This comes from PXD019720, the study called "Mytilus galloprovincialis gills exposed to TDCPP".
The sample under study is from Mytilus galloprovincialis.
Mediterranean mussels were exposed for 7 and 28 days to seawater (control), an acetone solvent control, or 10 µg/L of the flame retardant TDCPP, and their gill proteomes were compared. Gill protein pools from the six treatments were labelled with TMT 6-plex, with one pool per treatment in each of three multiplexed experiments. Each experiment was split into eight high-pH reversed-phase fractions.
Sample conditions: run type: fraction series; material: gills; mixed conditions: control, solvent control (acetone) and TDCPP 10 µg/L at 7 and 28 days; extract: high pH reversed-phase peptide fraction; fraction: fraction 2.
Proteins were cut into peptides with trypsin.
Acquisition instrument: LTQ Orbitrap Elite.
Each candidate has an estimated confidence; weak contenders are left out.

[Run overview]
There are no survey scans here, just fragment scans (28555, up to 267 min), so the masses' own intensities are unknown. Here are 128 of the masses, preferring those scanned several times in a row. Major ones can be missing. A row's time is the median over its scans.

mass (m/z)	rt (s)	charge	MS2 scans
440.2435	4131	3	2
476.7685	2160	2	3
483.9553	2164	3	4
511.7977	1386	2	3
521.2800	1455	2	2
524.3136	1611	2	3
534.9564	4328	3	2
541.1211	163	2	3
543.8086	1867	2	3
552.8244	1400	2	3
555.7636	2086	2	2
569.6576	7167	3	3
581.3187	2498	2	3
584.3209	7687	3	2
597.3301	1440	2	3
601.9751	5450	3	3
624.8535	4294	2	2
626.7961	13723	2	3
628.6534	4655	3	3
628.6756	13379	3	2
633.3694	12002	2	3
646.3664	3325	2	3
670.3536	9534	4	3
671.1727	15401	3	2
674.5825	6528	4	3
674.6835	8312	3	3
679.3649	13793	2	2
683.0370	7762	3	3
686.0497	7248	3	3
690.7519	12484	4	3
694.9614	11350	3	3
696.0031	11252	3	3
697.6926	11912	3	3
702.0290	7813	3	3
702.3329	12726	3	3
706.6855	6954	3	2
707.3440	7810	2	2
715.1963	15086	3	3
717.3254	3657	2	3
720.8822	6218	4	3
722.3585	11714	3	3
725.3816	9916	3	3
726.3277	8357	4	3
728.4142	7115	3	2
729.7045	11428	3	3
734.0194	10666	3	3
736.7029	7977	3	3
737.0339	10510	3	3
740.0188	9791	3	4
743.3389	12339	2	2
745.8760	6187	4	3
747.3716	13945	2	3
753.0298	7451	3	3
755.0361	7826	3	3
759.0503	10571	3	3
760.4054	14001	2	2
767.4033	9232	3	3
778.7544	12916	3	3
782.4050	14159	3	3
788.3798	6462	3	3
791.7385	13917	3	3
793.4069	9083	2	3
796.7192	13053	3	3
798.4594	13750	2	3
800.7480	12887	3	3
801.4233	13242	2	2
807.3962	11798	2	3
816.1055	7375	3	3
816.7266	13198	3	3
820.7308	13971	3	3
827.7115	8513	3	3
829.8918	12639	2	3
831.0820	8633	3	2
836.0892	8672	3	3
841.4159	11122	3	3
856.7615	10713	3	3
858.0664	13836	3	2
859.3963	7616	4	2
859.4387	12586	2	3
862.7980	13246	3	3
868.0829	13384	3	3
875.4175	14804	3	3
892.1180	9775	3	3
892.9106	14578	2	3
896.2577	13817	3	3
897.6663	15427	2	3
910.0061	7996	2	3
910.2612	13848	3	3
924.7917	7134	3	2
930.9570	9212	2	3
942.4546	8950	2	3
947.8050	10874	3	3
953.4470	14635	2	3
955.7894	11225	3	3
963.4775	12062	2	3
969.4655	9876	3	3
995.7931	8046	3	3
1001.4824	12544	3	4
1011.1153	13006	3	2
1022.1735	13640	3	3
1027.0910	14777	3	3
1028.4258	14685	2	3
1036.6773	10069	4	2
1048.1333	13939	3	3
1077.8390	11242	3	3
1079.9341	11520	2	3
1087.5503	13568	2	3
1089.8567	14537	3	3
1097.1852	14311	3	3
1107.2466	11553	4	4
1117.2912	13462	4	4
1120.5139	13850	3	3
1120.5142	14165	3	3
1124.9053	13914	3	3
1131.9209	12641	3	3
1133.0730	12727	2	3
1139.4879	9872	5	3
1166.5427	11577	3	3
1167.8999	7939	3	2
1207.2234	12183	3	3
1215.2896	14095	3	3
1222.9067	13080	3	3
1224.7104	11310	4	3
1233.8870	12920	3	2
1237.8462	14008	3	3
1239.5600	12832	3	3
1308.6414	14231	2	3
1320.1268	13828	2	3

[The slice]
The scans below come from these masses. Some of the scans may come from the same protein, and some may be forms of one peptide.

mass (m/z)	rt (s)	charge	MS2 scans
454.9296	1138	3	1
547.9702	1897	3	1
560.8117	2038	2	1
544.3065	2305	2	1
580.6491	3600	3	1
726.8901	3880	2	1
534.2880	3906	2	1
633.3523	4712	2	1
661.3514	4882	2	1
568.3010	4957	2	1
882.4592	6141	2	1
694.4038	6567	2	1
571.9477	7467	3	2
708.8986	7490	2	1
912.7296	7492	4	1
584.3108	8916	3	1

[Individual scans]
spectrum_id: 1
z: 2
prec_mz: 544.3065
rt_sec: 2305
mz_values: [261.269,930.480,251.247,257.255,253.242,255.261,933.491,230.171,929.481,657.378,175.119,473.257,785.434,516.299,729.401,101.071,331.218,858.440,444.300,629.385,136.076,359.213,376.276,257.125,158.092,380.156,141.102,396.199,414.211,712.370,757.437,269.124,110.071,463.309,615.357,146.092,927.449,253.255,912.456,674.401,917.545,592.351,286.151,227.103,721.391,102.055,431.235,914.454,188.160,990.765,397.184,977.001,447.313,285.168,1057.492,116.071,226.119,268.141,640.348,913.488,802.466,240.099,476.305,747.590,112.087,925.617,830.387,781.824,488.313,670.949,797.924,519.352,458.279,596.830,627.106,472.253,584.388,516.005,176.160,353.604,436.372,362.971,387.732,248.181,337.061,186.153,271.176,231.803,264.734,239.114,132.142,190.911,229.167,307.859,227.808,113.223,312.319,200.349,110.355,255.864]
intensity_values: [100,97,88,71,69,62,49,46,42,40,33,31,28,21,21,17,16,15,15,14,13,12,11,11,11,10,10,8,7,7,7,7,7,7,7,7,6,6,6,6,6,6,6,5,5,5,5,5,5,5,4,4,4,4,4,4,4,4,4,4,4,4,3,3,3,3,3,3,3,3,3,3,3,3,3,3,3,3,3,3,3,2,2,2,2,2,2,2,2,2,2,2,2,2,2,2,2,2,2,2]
Peaks accounted for: Q immonium (101.071) | E immonium (102.055) | R-NH3 immonium (112.087) | y1-NH3+ (158.092) | y1+ (175.119) | cleaved tag (230.171) | y2-H2O+ (285.168) | y2-NH3+ (286.151) | a1+ (331.218) | b1+ (359.213) | y3-NH3+ (414.211) | y3+ (431.235) | b2+ (473.257) | a3+ (516.299) | y5+ (615.357) | a4+ (629.385) | b4-NH3+ (640.348) | b4+ (657.378) | y6-NH3+ (712.370) | y6+ (729.401) | a5+ (757.437) | b5+ (785.434) | b6+ (913.488)
Peptide matches:
* [+229.1629]-ENALQQR (35%)
* none of these (65%)
Source protein: Eukaryotic translation initiation factor 3 subunit A (MGAL_10B047468, A0A8B6EYI6), if the peptide is right

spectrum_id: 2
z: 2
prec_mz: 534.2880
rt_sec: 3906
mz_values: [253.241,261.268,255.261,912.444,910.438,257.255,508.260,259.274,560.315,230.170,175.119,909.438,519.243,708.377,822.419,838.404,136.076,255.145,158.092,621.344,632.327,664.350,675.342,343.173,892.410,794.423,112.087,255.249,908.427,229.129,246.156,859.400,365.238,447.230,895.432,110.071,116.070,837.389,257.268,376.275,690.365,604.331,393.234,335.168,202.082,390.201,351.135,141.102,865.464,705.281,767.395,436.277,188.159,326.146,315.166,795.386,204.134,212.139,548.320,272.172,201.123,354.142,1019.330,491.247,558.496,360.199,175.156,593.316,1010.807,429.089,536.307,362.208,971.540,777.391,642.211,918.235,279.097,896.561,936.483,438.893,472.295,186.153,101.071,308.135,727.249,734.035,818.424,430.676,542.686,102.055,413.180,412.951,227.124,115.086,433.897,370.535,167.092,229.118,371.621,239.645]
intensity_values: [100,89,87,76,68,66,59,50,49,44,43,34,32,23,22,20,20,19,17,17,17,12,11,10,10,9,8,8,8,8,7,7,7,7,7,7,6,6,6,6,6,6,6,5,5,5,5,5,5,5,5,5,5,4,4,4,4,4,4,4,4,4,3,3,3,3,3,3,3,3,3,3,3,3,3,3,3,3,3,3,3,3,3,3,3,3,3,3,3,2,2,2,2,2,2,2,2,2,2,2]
Peaks accounted for: R-NH3 immonium (112.087) | Y immonium (136.076) | y1-NH3+ (158.092) | y1+ (175.119) | y2-NH3+ (229.129) | cleaved tag (230.170) | y2+ (246.156) | LSN internal (315.166) | y3-NH3+ (343.173) | y3+ (360.199) | a1+ (365.238) | b1+ (393.234) | y4+ (447.230) | b2+ (508.260) | y5+ (560.315) | b3+ (621.344) | y6+ (675.342) | b4-H2O+ (690.365) | b4+ (708.377) | a5+ (794.423) | b5+ (822.419)
Peptide matches:
* [+229.1629]-YDLSNAR (99%)
Source protein: Uncharacterized protein (MGAL_10B054684, A0A8B6EFY2)

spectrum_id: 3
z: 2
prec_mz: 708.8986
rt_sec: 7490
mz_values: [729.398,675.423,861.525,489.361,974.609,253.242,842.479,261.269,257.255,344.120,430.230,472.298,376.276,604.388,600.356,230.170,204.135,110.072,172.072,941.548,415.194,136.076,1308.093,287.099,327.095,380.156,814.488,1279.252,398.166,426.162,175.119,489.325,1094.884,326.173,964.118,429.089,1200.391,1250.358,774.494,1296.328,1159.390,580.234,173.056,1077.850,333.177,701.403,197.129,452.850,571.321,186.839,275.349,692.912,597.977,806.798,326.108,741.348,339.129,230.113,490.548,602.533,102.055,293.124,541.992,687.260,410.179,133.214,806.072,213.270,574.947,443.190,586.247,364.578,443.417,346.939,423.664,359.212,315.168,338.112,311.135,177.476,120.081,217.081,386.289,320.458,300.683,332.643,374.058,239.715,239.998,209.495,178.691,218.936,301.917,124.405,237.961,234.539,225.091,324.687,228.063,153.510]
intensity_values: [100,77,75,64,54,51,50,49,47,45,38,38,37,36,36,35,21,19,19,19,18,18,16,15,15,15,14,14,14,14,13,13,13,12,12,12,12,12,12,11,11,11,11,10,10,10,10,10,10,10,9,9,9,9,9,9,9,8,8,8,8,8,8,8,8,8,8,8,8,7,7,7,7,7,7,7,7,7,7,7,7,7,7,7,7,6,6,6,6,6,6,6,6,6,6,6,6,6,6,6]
Peaks accounted for: b2+ (172.072) | cleaved tag (230.170) | b3+ (287.099) | b4-H2O+ (326.108) | b4-NH3+ (327.095) | b4+ (344.120) | y1+ (376.276) | a5+ (415.194) | b5-NH3+ (426.162) | b5+ (443.190) | y2+ (489.361) | y3+ (604.388) | y4+ (675.423) | y5+ (774.494) | y6+ (861.525) | y7+ (974.609)
Peptide matches:
* NGDGVISVADLK[+229.1629] (99%)
Source protein: EF-hand domain-containing protein (MGAL_10B017415, A0A8B6ELY9)

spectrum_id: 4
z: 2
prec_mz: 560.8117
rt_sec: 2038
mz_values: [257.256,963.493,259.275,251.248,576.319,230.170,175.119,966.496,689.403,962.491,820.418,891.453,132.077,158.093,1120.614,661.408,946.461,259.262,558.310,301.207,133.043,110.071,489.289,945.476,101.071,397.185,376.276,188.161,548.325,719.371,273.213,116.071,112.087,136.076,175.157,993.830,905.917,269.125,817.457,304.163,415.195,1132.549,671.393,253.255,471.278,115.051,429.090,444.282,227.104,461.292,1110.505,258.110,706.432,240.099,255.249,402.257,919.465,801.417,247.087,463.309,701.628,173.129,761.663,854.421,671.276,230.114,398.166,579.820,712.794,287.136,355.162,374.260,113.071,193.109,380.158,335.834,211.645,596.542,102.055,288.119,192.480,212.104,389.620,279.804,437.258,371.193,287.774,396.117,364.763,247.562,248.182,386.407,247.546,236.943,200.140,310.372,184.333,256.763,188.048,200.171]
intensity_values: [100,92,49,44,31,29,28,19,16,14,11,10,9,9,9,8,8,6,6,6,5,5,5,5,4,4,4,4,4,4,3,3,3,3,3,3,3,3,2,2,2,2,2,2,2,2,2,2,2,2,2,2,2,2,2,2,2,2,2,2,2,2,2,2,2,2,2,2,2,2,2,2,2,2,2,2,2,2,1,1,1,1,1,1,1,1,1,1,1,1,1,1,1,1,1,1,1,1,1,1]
Peaks accounted for: Q immonium (101.071) | E immonium (102.055) | R-NH3 immonium (112.087) | y1-NH3+ (158.093) | y1+ (175.119) | cleaved tag (230.170) | a1+ (273.213) | y2-NH3+ (287.136) | b1+ (301.207) | y2+ (304.163) | IQE internal (371.193) | a2+ (374.260) | b2+ (402.257) | y3-NH3+ (415.195) | a3+ (461.292) | b3-H2O+ (471.278) | b3+ (489.289) | a4+ (548.325) | b4-H2O+ (558.310) | b4+ (576.319) | a5+ (661.408) | b5-H2O+ (671.393) | b5+ (689.403) | y6+ (719.371) | b6+ (817.457) | y7+ (820.418) | parent+ (1120.614)
Peptide matches:
* [+229.1629]-ATSSIQER (99%)
Source protein: 6-phosphogluconolactonase (MGAL_10B018341, A0A8B6DR60)

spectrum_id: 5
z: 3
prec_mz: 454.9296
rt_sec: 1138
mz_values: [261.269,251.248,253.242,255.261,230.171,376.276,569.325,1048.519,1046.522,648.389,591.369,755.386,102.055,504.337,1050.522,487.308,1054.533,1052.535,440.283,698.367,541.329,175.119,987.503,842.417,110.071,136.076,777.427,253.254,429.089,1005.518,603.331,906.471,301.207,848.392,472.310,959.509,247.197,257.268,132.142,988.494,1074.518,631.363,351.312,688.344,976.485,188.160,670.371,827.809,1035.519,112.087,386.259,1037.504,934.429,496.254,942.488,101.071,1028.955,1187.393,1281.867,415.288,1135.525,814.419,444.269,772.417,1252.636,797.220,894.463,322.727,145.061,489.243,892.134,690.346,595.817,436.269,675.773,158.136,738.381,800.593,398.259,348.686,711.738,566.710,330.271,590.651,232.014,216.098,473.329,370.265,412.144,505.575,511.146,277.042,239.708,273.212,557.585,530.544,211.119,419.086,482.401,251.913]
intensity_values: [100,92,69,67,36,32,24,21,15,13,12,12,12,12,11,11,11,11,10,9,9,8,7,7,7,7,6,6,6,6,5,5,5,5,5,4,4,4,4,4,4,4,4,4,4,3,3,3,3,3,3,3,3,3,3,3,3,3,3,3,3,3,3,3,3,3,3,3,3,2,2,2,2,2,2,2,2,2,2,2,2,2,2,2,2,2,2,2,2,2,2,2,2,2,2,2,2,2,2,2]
Peaks accounted for: Q immonium (101.071) | E immonium (102.055) | R-NH3 immonium (112.087) | cleaved tag (230.171) | a1+ (273.212) | b1+ (301.207) | y1+ (376.276) | b2-NH3+ (440.283) | y2-NH3+ (487.308) | y2+ (504.337) | b3-NH3+ (569.325) | y3+ (591.369) | y4-NH3+ (631.363) | y4+ (648.389) | b4-NH3+ (698.367) | b5-NH3+ (755.386) | b5+ (772.417) | y5+ (777.427) | b6-NH3+ (842.417) | y6+ (906.471) | a7+ (959.509) | b7+ (987.503)
Peptide matches:
* [+229.1629]-AREEGSQK[+229.1629] (99%)
Source protein: Parafibromin (MGAL_10B073656, A0A8B6CD07)

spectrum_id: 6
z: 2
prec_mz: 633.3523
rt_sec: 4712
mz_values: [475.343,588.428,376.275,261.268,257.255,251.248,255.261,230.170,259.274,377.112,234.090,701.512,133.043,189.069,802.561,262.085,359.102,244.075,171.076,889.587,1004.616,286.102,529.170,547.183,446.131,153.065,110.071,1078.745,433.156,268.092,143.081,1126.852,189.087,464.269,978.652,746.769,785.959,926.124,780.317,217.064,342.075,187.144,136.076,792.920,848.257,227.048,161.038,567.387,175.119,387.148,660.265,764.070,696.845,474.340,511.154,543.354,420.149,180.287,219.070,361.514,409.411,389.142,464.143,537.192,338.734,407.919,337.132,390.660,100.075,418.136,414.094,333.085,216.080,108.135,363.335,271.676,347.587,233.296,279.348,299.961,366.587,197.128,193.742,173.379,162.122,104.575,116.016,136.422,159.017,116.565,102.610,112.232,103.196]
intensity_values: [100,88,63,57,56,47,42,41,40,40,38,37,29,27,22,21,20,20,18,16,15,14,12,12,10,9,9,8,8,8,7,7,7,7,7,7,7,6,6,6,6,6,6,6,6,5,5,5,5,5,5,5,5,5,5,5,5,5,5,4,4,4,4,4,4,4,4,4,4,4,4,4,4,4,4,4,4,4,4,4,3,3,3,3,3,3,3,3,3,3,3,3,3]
Peaks accounted for: a1+ (133.043) | ST-H2O internal (171.076) | ST internal (189.087) | cleaved tag (230.170) | a2+ (234.090) | b2-H2O+ (244.075) | b2+ (262.085) | b3-H2O+ (359.102) | y1+ (376.275) | b3+ (377.112) | b4-H2O+ (446.131) | b4+ (464.143) | y2+ (475.343) | b5-H2O+ (547.183) | y3+ (588.428) | b6-H2O+ (660.265) | y4+ (701.512) | y5+ (802.561) | y6+ (889.587) | y7+ (1004.616)
Peptide matches:
* C[+57.0215]TDSTIIVK[+229.1629] (99%)
Source protein: Adenylyl cyclase-associated protein (MGAL_10B040903, A0A8B6D2D4)

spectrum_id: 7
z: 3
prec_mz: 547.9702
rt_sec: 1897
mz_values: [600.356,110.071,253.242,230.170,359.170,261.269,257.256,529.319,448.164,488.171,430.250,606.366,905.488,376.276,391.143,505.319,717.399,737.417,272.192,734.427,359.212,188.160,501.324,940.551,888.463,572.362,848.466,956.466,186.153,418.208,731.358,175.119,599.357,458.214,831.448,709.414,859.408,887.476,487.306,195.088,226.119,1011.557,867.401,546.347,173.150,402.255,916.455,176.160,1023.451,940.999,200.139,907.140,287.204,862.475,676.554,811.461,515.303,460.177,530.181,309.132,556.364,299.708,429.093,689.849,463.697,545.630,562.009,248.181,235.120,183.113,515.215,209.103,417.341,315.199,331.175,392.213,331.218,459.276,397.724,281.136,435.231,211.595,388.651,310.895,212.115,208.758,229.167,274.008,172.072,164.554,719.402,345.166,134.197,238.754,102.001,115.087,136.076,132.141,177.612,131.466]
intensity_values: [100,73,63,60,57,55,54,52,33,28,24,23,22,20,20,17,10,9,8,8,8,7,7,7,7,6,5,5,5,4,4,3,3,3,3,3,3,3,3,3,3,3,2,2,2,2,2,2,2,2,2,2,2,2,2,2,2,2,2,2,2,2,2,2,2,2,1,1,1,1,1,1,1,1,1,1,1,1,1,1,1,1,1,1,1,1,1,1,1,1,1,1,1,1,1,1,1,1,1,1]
Peaks accounted for: H immonium (110.071) | GN internal (172.072) | HG internal (195.088) | AH internal (209.103) | cleaved tag (230.170) | HGN internal (309.132) | a1+ (331.218) | b1+ (359.212) | y1+ (376.276) | b6++ (397.724) | a2+ (402.255) | b2+ (430.250) | y2-H2O+ (487.306) | a3+ (501.324) | y2+ (505.319) | b3+ (529.319) | a4+ (572.362) | b4+ (600.356) | y3+ (606.366) | y4-NH3+ (717.399) | b5-H2O+ (719.402) | y4+ (734.427) | b5+ (737.417) | y5-NH3+ (831.448) | y5+ (848.466) | y6-H2O+ (887.476) | y6-NH3+ (888.463) | y6+ (905.488)
Peptide matches:
* [+229.1629]-EAVAHGNQTEK[+229.1629] (99%)
Source protein: WD repeat and coiled-coil-containing protein (MGAL_10B092318, A0A8B6GRE2)

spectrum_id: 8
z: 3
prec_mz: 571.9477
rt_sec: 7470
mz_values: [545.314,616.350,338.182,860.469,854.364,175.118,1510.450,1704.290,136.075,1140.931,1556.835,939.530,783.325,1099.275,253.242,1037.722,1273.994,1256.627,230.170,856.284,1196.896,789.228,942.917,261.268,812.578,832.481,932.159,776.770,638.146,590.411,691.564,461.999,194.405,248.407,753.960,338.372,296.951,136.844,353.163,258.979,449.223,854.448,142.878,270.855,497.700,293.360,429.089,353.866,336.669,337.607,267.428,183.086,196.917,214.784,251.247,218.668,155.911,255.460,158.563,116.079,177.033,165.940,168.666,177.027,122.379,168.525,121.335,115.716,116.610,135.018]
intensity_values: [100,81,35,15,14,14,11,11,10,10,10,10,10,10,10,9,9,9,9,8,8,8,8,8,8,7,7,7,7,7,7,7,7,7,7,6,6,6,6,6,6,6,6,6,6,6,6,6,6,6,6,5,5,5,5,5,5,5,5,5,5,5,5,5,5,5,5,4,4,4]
Peaks accounted for: Y immonium (136.075) | y1+ (175.118) | cleaved tag (230.170) | y2+ (338.182) | b3+ (545.314) | b4+ (616.350) | y6+ (783.325) | a6+ (832.481) | y7+ (854.364) | b6+ (860.469)
Peptide matches:
* [+229.1629]-LSDAPFADNTDYR (99%)
Source protein: Uncharacterized protein (MGAL_10B021404, A0A8B6H4Z9)

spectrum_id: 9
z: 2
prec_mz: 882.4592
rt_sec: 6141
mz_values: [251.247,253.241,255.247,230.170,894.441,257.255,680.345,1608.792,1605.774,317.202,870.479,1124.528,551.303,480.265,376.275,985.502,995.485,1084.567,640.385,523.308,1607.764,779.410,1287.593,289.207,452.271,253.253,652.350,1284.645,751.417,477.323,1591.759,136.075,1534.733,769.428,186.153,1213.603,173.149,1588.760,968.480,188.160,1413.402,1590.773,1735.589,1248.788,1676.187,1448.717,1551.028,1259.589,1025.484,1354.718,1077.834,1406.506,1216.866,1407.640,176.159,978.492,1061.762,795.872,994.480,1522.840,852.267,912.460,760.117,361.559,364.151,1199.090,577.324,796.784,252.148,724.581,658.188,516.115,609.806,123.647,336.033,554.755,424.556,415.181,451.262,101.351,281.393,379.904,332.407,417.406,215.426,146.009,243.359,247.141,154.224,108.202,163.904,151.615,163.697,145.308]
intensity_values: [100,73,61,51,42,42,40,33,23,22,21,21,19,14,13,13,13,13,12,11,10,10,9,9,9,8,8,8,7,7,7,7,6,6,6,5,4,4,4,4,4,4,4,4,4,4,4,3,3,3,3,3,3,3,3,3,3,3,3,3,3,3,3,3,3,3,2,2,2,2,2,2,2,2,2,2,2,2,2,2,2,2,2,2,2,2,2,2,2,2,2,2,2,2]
Peaks accounted for: Y immonium (136.075) | cleaved tag (230.170) | a1+ (289.207) | b1+ (317.202) | YAE internal (364.151) | y1+ (376.275) | AEVD internal (415.181) | a2+ (452.271) | y2+ (477.323) | b2+ (480.265) | a3+ (523.308) | b3+ (551.303) | y3+ (640.385) | a4+ (652.350) | b4+ (680.345) | y4-H2O+ (751.417) | y4+ (769.428) | b5+ (779.410) | y5+ (870.479) | b6+ (894.441) | y6-NH3+ (968.480) | y6+ (985.502) | b7+ (995.485) | y7+ (1084.567) | b8+ (1124.528) | y8+ (1213.603) | a9+ (1259.589) | y9+ (1284.645) | b9+ (1287.593)
Peptide matches:
* [+229.1629]-SYAEVDTEYTK[+229.1629] (99%)
Source protein: TNF ligand-like 1 (A0A0C5PIY0)

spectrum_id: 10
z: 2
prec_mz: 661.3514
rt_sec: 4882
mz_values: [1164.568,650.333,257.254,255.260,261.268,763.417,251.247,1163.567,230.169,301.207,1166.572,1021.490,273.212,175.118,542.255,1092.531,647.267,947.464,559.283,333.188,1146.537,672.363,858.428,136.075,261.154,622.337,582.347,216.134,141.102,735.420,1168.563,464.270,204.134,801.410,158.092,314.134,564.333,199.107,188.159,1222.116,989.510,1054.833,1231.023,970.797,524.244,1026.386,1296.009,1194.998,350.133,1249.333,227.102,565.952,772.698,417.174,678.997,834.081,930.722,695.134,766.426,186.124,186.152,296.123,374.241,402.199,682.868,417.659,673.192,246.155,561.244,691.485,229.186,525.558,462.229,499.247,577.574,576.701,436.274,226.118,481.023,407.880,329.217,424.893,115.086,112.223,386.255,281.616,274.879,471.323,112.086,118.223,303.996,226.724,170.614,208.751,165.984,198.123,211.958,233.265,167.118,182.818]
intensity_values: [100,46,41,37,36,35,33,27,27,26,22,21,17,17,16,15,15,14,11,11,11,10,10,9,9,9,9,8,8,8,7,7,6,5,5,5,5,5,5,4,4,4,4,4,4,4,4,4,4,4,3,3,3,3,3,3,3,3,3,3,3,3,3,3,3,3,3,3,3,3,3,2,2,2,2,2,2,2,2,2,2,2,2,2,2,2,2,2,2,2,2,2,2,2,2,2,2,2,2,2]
Peaks accounted for: R-NH3 immonium (112.086) | Y immonium (136.075) | y1-NH3+ (158.092) | y1+ (175.118) | cleaved tag (230.169) | y2+ (246.155) | a1+ (273.212) | PES-H2O internal (296.123) | b1+ (301.207) | PES internal (314.134) | y3+ (333.188) | YGE internal (350.133) | a2+ (436.274) | y4+ (462.229) | b2+ (464.270) | y5-NH3+ (542.255) | y5+ (559.283) | a4+ (622.337) | b4+ (650.333) | y6+ (672.363) | a5+ (735.420) | b5+ (763.417) | y7+ (801.410) | y8+ (858.428) | b7+ (989.510) | y9+ (1021.490)
Peptide matches:
* [+229.1629]-AYGELPESAR (99%)
Source protein: Eukaryotic translation initiation factor 4C (MGAL_10B047813, A0A8B6ERN5)

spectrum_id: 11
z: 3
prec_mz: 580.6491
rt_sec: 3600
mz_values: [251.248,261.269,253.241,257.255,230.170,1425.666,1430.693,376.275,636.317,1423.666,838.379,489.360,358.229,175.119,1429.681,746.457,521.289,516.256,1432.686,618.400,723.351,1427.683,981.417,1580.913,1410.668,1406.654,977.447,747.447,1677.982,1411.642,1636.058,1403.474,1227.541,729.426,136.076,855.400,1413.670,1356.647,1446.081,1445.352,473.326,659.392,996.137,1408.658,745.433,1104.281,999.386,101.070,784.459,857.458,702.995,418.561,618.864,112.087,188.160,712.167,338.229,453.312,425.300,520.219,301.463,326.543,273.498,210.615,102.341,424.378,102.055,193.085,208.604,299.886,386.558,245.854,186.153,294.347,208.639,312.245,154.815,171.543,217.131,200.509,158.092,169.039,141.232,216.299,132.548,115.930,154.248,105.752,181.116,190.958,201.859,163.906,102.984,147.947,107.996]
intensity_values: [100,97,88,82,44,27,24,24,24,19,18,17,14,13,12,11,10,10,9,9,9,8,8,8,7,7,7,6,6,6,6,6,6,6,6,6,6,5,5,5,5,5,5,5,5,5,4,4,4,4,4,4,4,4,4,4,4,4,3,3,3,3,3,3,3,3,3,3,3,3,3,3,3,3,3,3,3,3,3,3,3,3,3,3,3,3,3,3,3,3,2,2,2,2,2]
Peaks accounted for: Q immonium (101.070) | E immonium (102.055) | R-NH3 immonium (112.087) | Y immonium (136.076) | cleaved tag (230.170) | b1+ (358.229) | y1+ (376.275) | y2+ (489.360) | b2+ (521.289) | y3+ (618.400) | b3+ (636.317) | b4+ (723.351) | y4-NH3+ (729.426) | y4+ (746.457) | b5+ (838.379) | b6-NH3+ (977.447)
Peptide matches:
* [+229.1629]-QYDSDRQELK[+229.1629] (99%)
Source protein: Eukaryotic translation initiation factor 3 subunit A (MGAL_10B047468, A0A8B6EYI6)

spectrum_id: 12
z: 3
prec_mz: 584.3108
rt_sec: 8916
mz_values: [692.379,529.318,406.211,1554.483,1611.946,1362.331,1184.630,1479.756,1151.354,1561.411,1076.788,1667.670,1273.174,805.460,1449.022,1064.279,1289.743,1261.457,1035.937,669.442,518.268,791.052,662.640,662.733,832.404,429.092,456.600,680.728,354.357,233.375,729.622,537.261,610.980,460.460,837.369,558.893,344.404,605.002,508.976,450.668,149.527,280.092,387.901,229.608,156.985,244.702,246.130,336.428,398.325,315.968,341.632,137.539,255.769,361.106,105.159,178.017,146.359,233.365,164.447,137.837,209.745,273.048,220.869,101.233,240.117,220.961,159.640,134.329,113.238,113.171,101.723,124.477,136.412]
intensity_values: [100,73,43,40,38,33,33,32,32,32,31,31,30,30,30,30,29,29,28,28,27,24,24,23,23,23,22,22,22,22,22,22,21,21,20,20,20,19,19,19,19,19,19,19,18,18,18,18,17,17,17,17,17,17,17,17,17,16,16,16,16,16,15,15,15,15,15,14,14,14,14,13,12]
Peaks accounted for: y5+ (518.268) | b3+ (529.318) | b4+ (692.379) | b5+ (805.460)
Peptide matches:
* [+229.1629]-EGLYIAEEVANTGR (55%)
* none of these (45%)
Source protein: Arginase (MGAL_10B028236, A0A8B6BH93), if the peptide is right

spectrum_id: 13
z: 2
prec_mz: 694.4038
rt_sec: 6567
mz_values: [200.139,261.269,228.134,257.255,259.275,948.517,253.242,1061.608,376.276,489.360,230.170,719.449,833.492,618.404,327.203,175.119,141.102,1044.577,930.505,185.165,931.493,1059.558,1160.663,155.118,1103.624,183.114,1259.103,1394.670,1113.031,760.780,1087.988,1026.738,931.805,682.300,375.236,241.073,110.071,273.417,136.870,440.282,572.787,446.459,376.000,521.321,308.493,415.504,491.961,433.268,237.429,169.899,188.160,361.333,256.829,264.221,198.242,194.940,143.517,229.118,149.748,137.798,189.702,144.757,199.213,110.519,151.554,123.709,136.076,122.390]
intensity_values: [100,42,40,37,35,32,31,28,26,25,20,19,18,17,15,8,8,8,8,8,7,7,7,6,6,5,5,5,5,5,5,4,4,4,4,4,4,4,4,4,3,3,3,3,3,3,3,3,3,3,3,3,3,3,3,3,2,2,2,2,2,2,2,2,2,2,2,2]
Peaks accounted for: a2+ (200.139) | b2+ (228.134) | ID internal (229.118) | cleaved tag (230.170) | b3+ (327.203) | y1+ (376.276) | b4+ (440.282) | y2+ (489.360) | y3+ (618.404) | y4+ (719.449) | y5+ (833.492) | y6-H2O+ (930.505) | y6-NH3+ (931.493) | y6+ (948.517) | y7-NH3+ (1044.577) | y7+ (1061.608) | y8+ (1160.663)
Peptide matches:
* NIVIDNTELK[+229.1629] (99%)
Source protein: Adenylyl cyclase-associated protein (MGAL_10B040903, A0A8B6D2D4)

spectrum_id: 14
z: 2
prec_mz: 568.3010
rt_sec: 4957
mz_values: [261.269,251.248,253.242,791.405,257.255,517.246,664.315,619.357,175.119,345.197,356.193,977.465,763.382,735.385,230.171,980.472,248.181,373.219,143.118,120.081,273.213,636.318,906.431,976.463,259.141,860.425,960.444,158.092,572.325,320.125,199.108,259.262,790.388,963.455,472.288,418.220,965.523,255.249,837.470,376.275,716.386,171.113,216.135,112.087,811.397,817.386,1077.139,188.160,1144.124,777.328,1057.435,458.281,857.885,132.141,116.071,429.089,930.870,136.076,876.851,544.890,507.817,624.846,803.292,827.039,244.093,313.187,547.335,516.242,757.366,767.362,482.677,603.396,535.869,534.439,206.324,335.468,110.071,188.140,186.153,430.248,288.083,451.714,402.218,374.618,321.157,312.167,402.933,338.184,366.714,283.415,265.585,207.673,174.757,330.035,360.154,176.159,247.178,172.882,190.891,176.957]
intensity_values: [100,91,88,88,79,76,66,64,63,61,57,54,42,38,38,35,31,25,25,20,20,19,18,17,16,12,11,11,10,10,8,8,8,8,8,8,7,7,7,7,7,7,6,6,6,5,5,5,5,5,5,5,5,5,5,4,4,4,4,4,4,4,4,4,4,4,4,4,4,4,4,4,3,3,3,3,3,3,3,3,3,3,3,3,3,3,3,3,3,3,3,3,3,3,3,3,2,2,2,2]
Peaks accounted for: R-NH3 immonium (112.087) | F immonium (120.081) | y1-NH3+ (158.092) | y1+ (175.119) | cleaved tag (230.171) | y2-NH3+ (259.141) | GDF internal (320.125) | b1+ (345.197) | y3-NH3+ (356.193) | y3+ (373.219) | b2+ (402.218) | y4+ (472.288) | b3+ (517.246) | y5+ (619.357) | a4+ (636.318) | b4+ (664.315) | a5+ (735.385) | b5+ (763.382) | y7+ (791.405)
Peptide matches:
* [+229.1629]-N[+0.9840]GDFVPTR (99%)
Source protein: 26S proteasome non-ATPase regulatory subunit 4 (MGAL_10B053420, A0A8B6FUD2)

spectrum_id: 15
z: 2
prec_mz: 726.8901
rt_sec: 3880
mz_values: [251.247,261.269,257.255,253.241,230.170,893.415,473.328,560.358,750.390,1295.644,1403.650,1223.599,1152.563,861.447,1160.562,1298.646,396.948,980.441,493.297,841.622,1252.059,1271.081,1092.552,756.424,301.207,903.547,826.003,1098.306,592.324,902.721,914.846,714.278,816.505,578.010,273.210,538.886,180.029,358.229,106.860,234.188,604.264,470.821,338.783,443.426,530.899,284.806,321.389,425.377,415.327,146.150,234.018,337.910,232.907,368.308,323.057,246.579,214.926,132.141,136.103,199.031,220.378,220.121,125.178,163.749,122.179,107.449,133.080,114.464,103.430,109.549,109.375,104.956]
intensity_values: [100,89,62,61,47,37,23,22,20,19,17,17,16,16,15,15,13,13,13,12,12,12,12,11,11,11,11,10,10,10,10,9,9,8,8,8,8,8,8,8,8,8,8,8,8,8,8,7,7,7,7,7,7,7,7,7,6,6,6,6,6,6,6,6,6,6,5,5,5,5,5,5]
Peaks accounted for: cleaved tag (230.170) | a1+ (273.210) | b1+ (301.207) | b2+ (358.229) | y2+ (473.328) | a3+ (493.297) | y3+ (560.358) | b4+ (592.324) | y6+ (861.447) | b7+ (893.415) | b8+ (980.441) | y9+ (1152.563)
Peptide matches:
* [+229.1629]-AGYAGEDSPK[+229.1629] (98%)
Source protein: Actin-like protein 6B (MGAL_10B069626, A0A8B6DXA6)

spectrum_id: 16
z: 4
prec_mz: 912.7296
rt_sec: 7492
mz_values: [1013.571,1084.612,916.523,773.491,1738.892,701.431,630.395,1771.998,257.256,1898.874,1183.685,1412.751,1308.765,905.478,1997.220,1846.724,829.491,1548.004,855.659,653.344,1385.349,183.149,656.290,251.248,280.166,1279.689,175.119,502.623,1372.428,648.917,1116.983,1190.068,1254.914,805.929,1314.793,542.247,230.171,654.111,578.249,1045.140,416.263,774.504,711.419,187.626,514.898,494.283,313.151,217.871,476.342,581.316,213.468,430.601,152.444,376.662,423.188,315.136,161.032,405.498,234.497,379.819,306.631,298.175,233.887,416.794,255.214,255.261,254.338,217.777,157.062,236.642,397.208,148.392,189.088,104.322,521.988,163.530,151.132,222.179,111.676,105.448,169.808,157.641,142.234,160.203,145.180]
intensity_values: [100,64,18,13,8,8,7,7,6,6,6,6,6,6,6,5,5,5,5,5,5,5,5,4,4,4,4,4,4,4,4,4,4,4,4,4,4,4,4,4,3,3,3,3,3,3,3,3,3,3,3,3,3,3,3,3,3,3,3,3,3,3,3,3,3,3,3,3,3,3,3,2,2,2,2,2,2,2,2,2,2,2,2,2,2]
Peaks accounted for: y1+ (175.119) | cleaved tag (230.171) | PIS-H2O internal (280.166) | PIS internal (298.175) | PSQ internal (313.151) | y3+ (416.263) | PISED internal (542.247) | y5+ (630.395) | PISEDN internal (656.290) | y6+ (701.431) | b3+ (773.491) | y7+ (829.491) | b13++ (905.478) | y8+ (916.523) | y9+ (1013.571) | y10+ (1084.612) | y11+ (1183.685) | b8+ (1308.765) | y13+ (1412.751) | b12+ (1738.892)
Peptide matches:
* [+229.1629]-AK[+229.1629]DHLGIDGEDEAPISEDNVAPSQATIIQR (90%)
Source protein: Talin (MGAL_10B081162, A0A8B6F0P5)

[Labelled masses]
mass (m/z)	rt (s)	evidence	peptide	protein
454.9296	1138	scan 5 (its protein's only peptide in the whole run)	[+229.1629]-AREEGSQK[+229.1629]	Parafibromin (A0A8B6CD07) (rests on one peptide)
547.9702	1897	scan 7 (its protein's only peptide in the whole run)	[+229.1629]-EAVAHGNQTEK[+229.1629]	WD repeat and coiled-coil-containing protein (A0A8B6GRE2) (rests on one peptide)
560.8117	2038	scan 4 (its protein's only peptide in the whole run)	[+229.1629]-ATSSIQER	6-phosphogluconolactonase (A0A8B6DR60) (rests on one peptide)
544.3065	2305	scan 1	[+229.1629]-ENALQQR (only a guess)	Eukaryotic translation initiation factor 3 subunit A (A0A8B6EYI6), if the peptide is right
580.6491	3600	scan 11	[+229.1629]-QYDSDRQELK[+229.1629]	Eukaryotic translation initiation factor 3 subunit A (A0A8B6EYI6)
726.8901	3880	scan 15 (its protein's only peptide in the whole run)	[+229.1629]-AGYAGEDSPK[+229.1629]	Actin-like protein 6B (A0A8B6DXA6) (rests on one peptide)
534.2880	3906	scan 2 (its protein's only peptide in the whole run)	[+229.1629]-YDLSNAR	Uncharacterized protein (A0A8B6EFY2) (rests on one peptide)
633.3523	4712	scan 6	C[+57.0215]TDSTIIVK[+229.1629]	Adenylyl cyclase-associated protein (A0A8B6D2D4)
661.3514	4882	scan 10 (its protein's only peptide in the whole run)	[+229.1629]-AYGELPESAR	Eukaryotic translation initiation factor 4C (A0A8B6ERN5) (rests on one peptide)
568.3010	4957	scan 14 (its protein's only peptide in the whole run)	[+229.1629]-N[+0.9840]GDFVPTR	26S proteasome non-ATPase regulatory subunit 4 (A0A8B6FUD2) (rests on one peptide)
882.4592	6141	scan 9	[+229.1629]-SYAEVDTEYTK[+229.1629]	TNF ligand-like 1 (A0A0C5PIY0)
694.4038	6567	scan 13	NIVIDNTELK[+229.1629]	Adenylyl cyclase-associated protein (A0A8B6D2D4)
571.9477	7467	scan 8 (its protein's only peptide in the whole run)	[+229.1629]-LSDAPFADNTDYR	Uncharacterized protein (A0A8B6H4Z9) (rests on one peptide)
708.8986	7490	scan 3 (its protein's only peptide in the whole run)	NGDGVISVADLK[+229.1629]	EF-hand domain-containing protein (A0A8B6ELY9) (rests on one peptide)
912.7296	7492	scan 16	[+229.1629]-AK[+229.1629]DHLGIDGEDEAPISEDNVAPSQATIIQR	Talin (A0A8B6F0P5)
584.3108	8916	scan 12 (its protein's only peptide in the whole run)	[+229.1629]-EGLYIAEEVANTGR (uncertain)	Arginase (A0A8B6BH93), if the peptide is right (rests on one peptide)

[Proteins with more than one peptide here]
- Scans 6 and 13: 2 peptides of Adenylyl cyclase-associated protein (MGAL_10B040903, A0A8B6D2D4). These scans cover residues 253-262 and 270-278 of its 388 residues.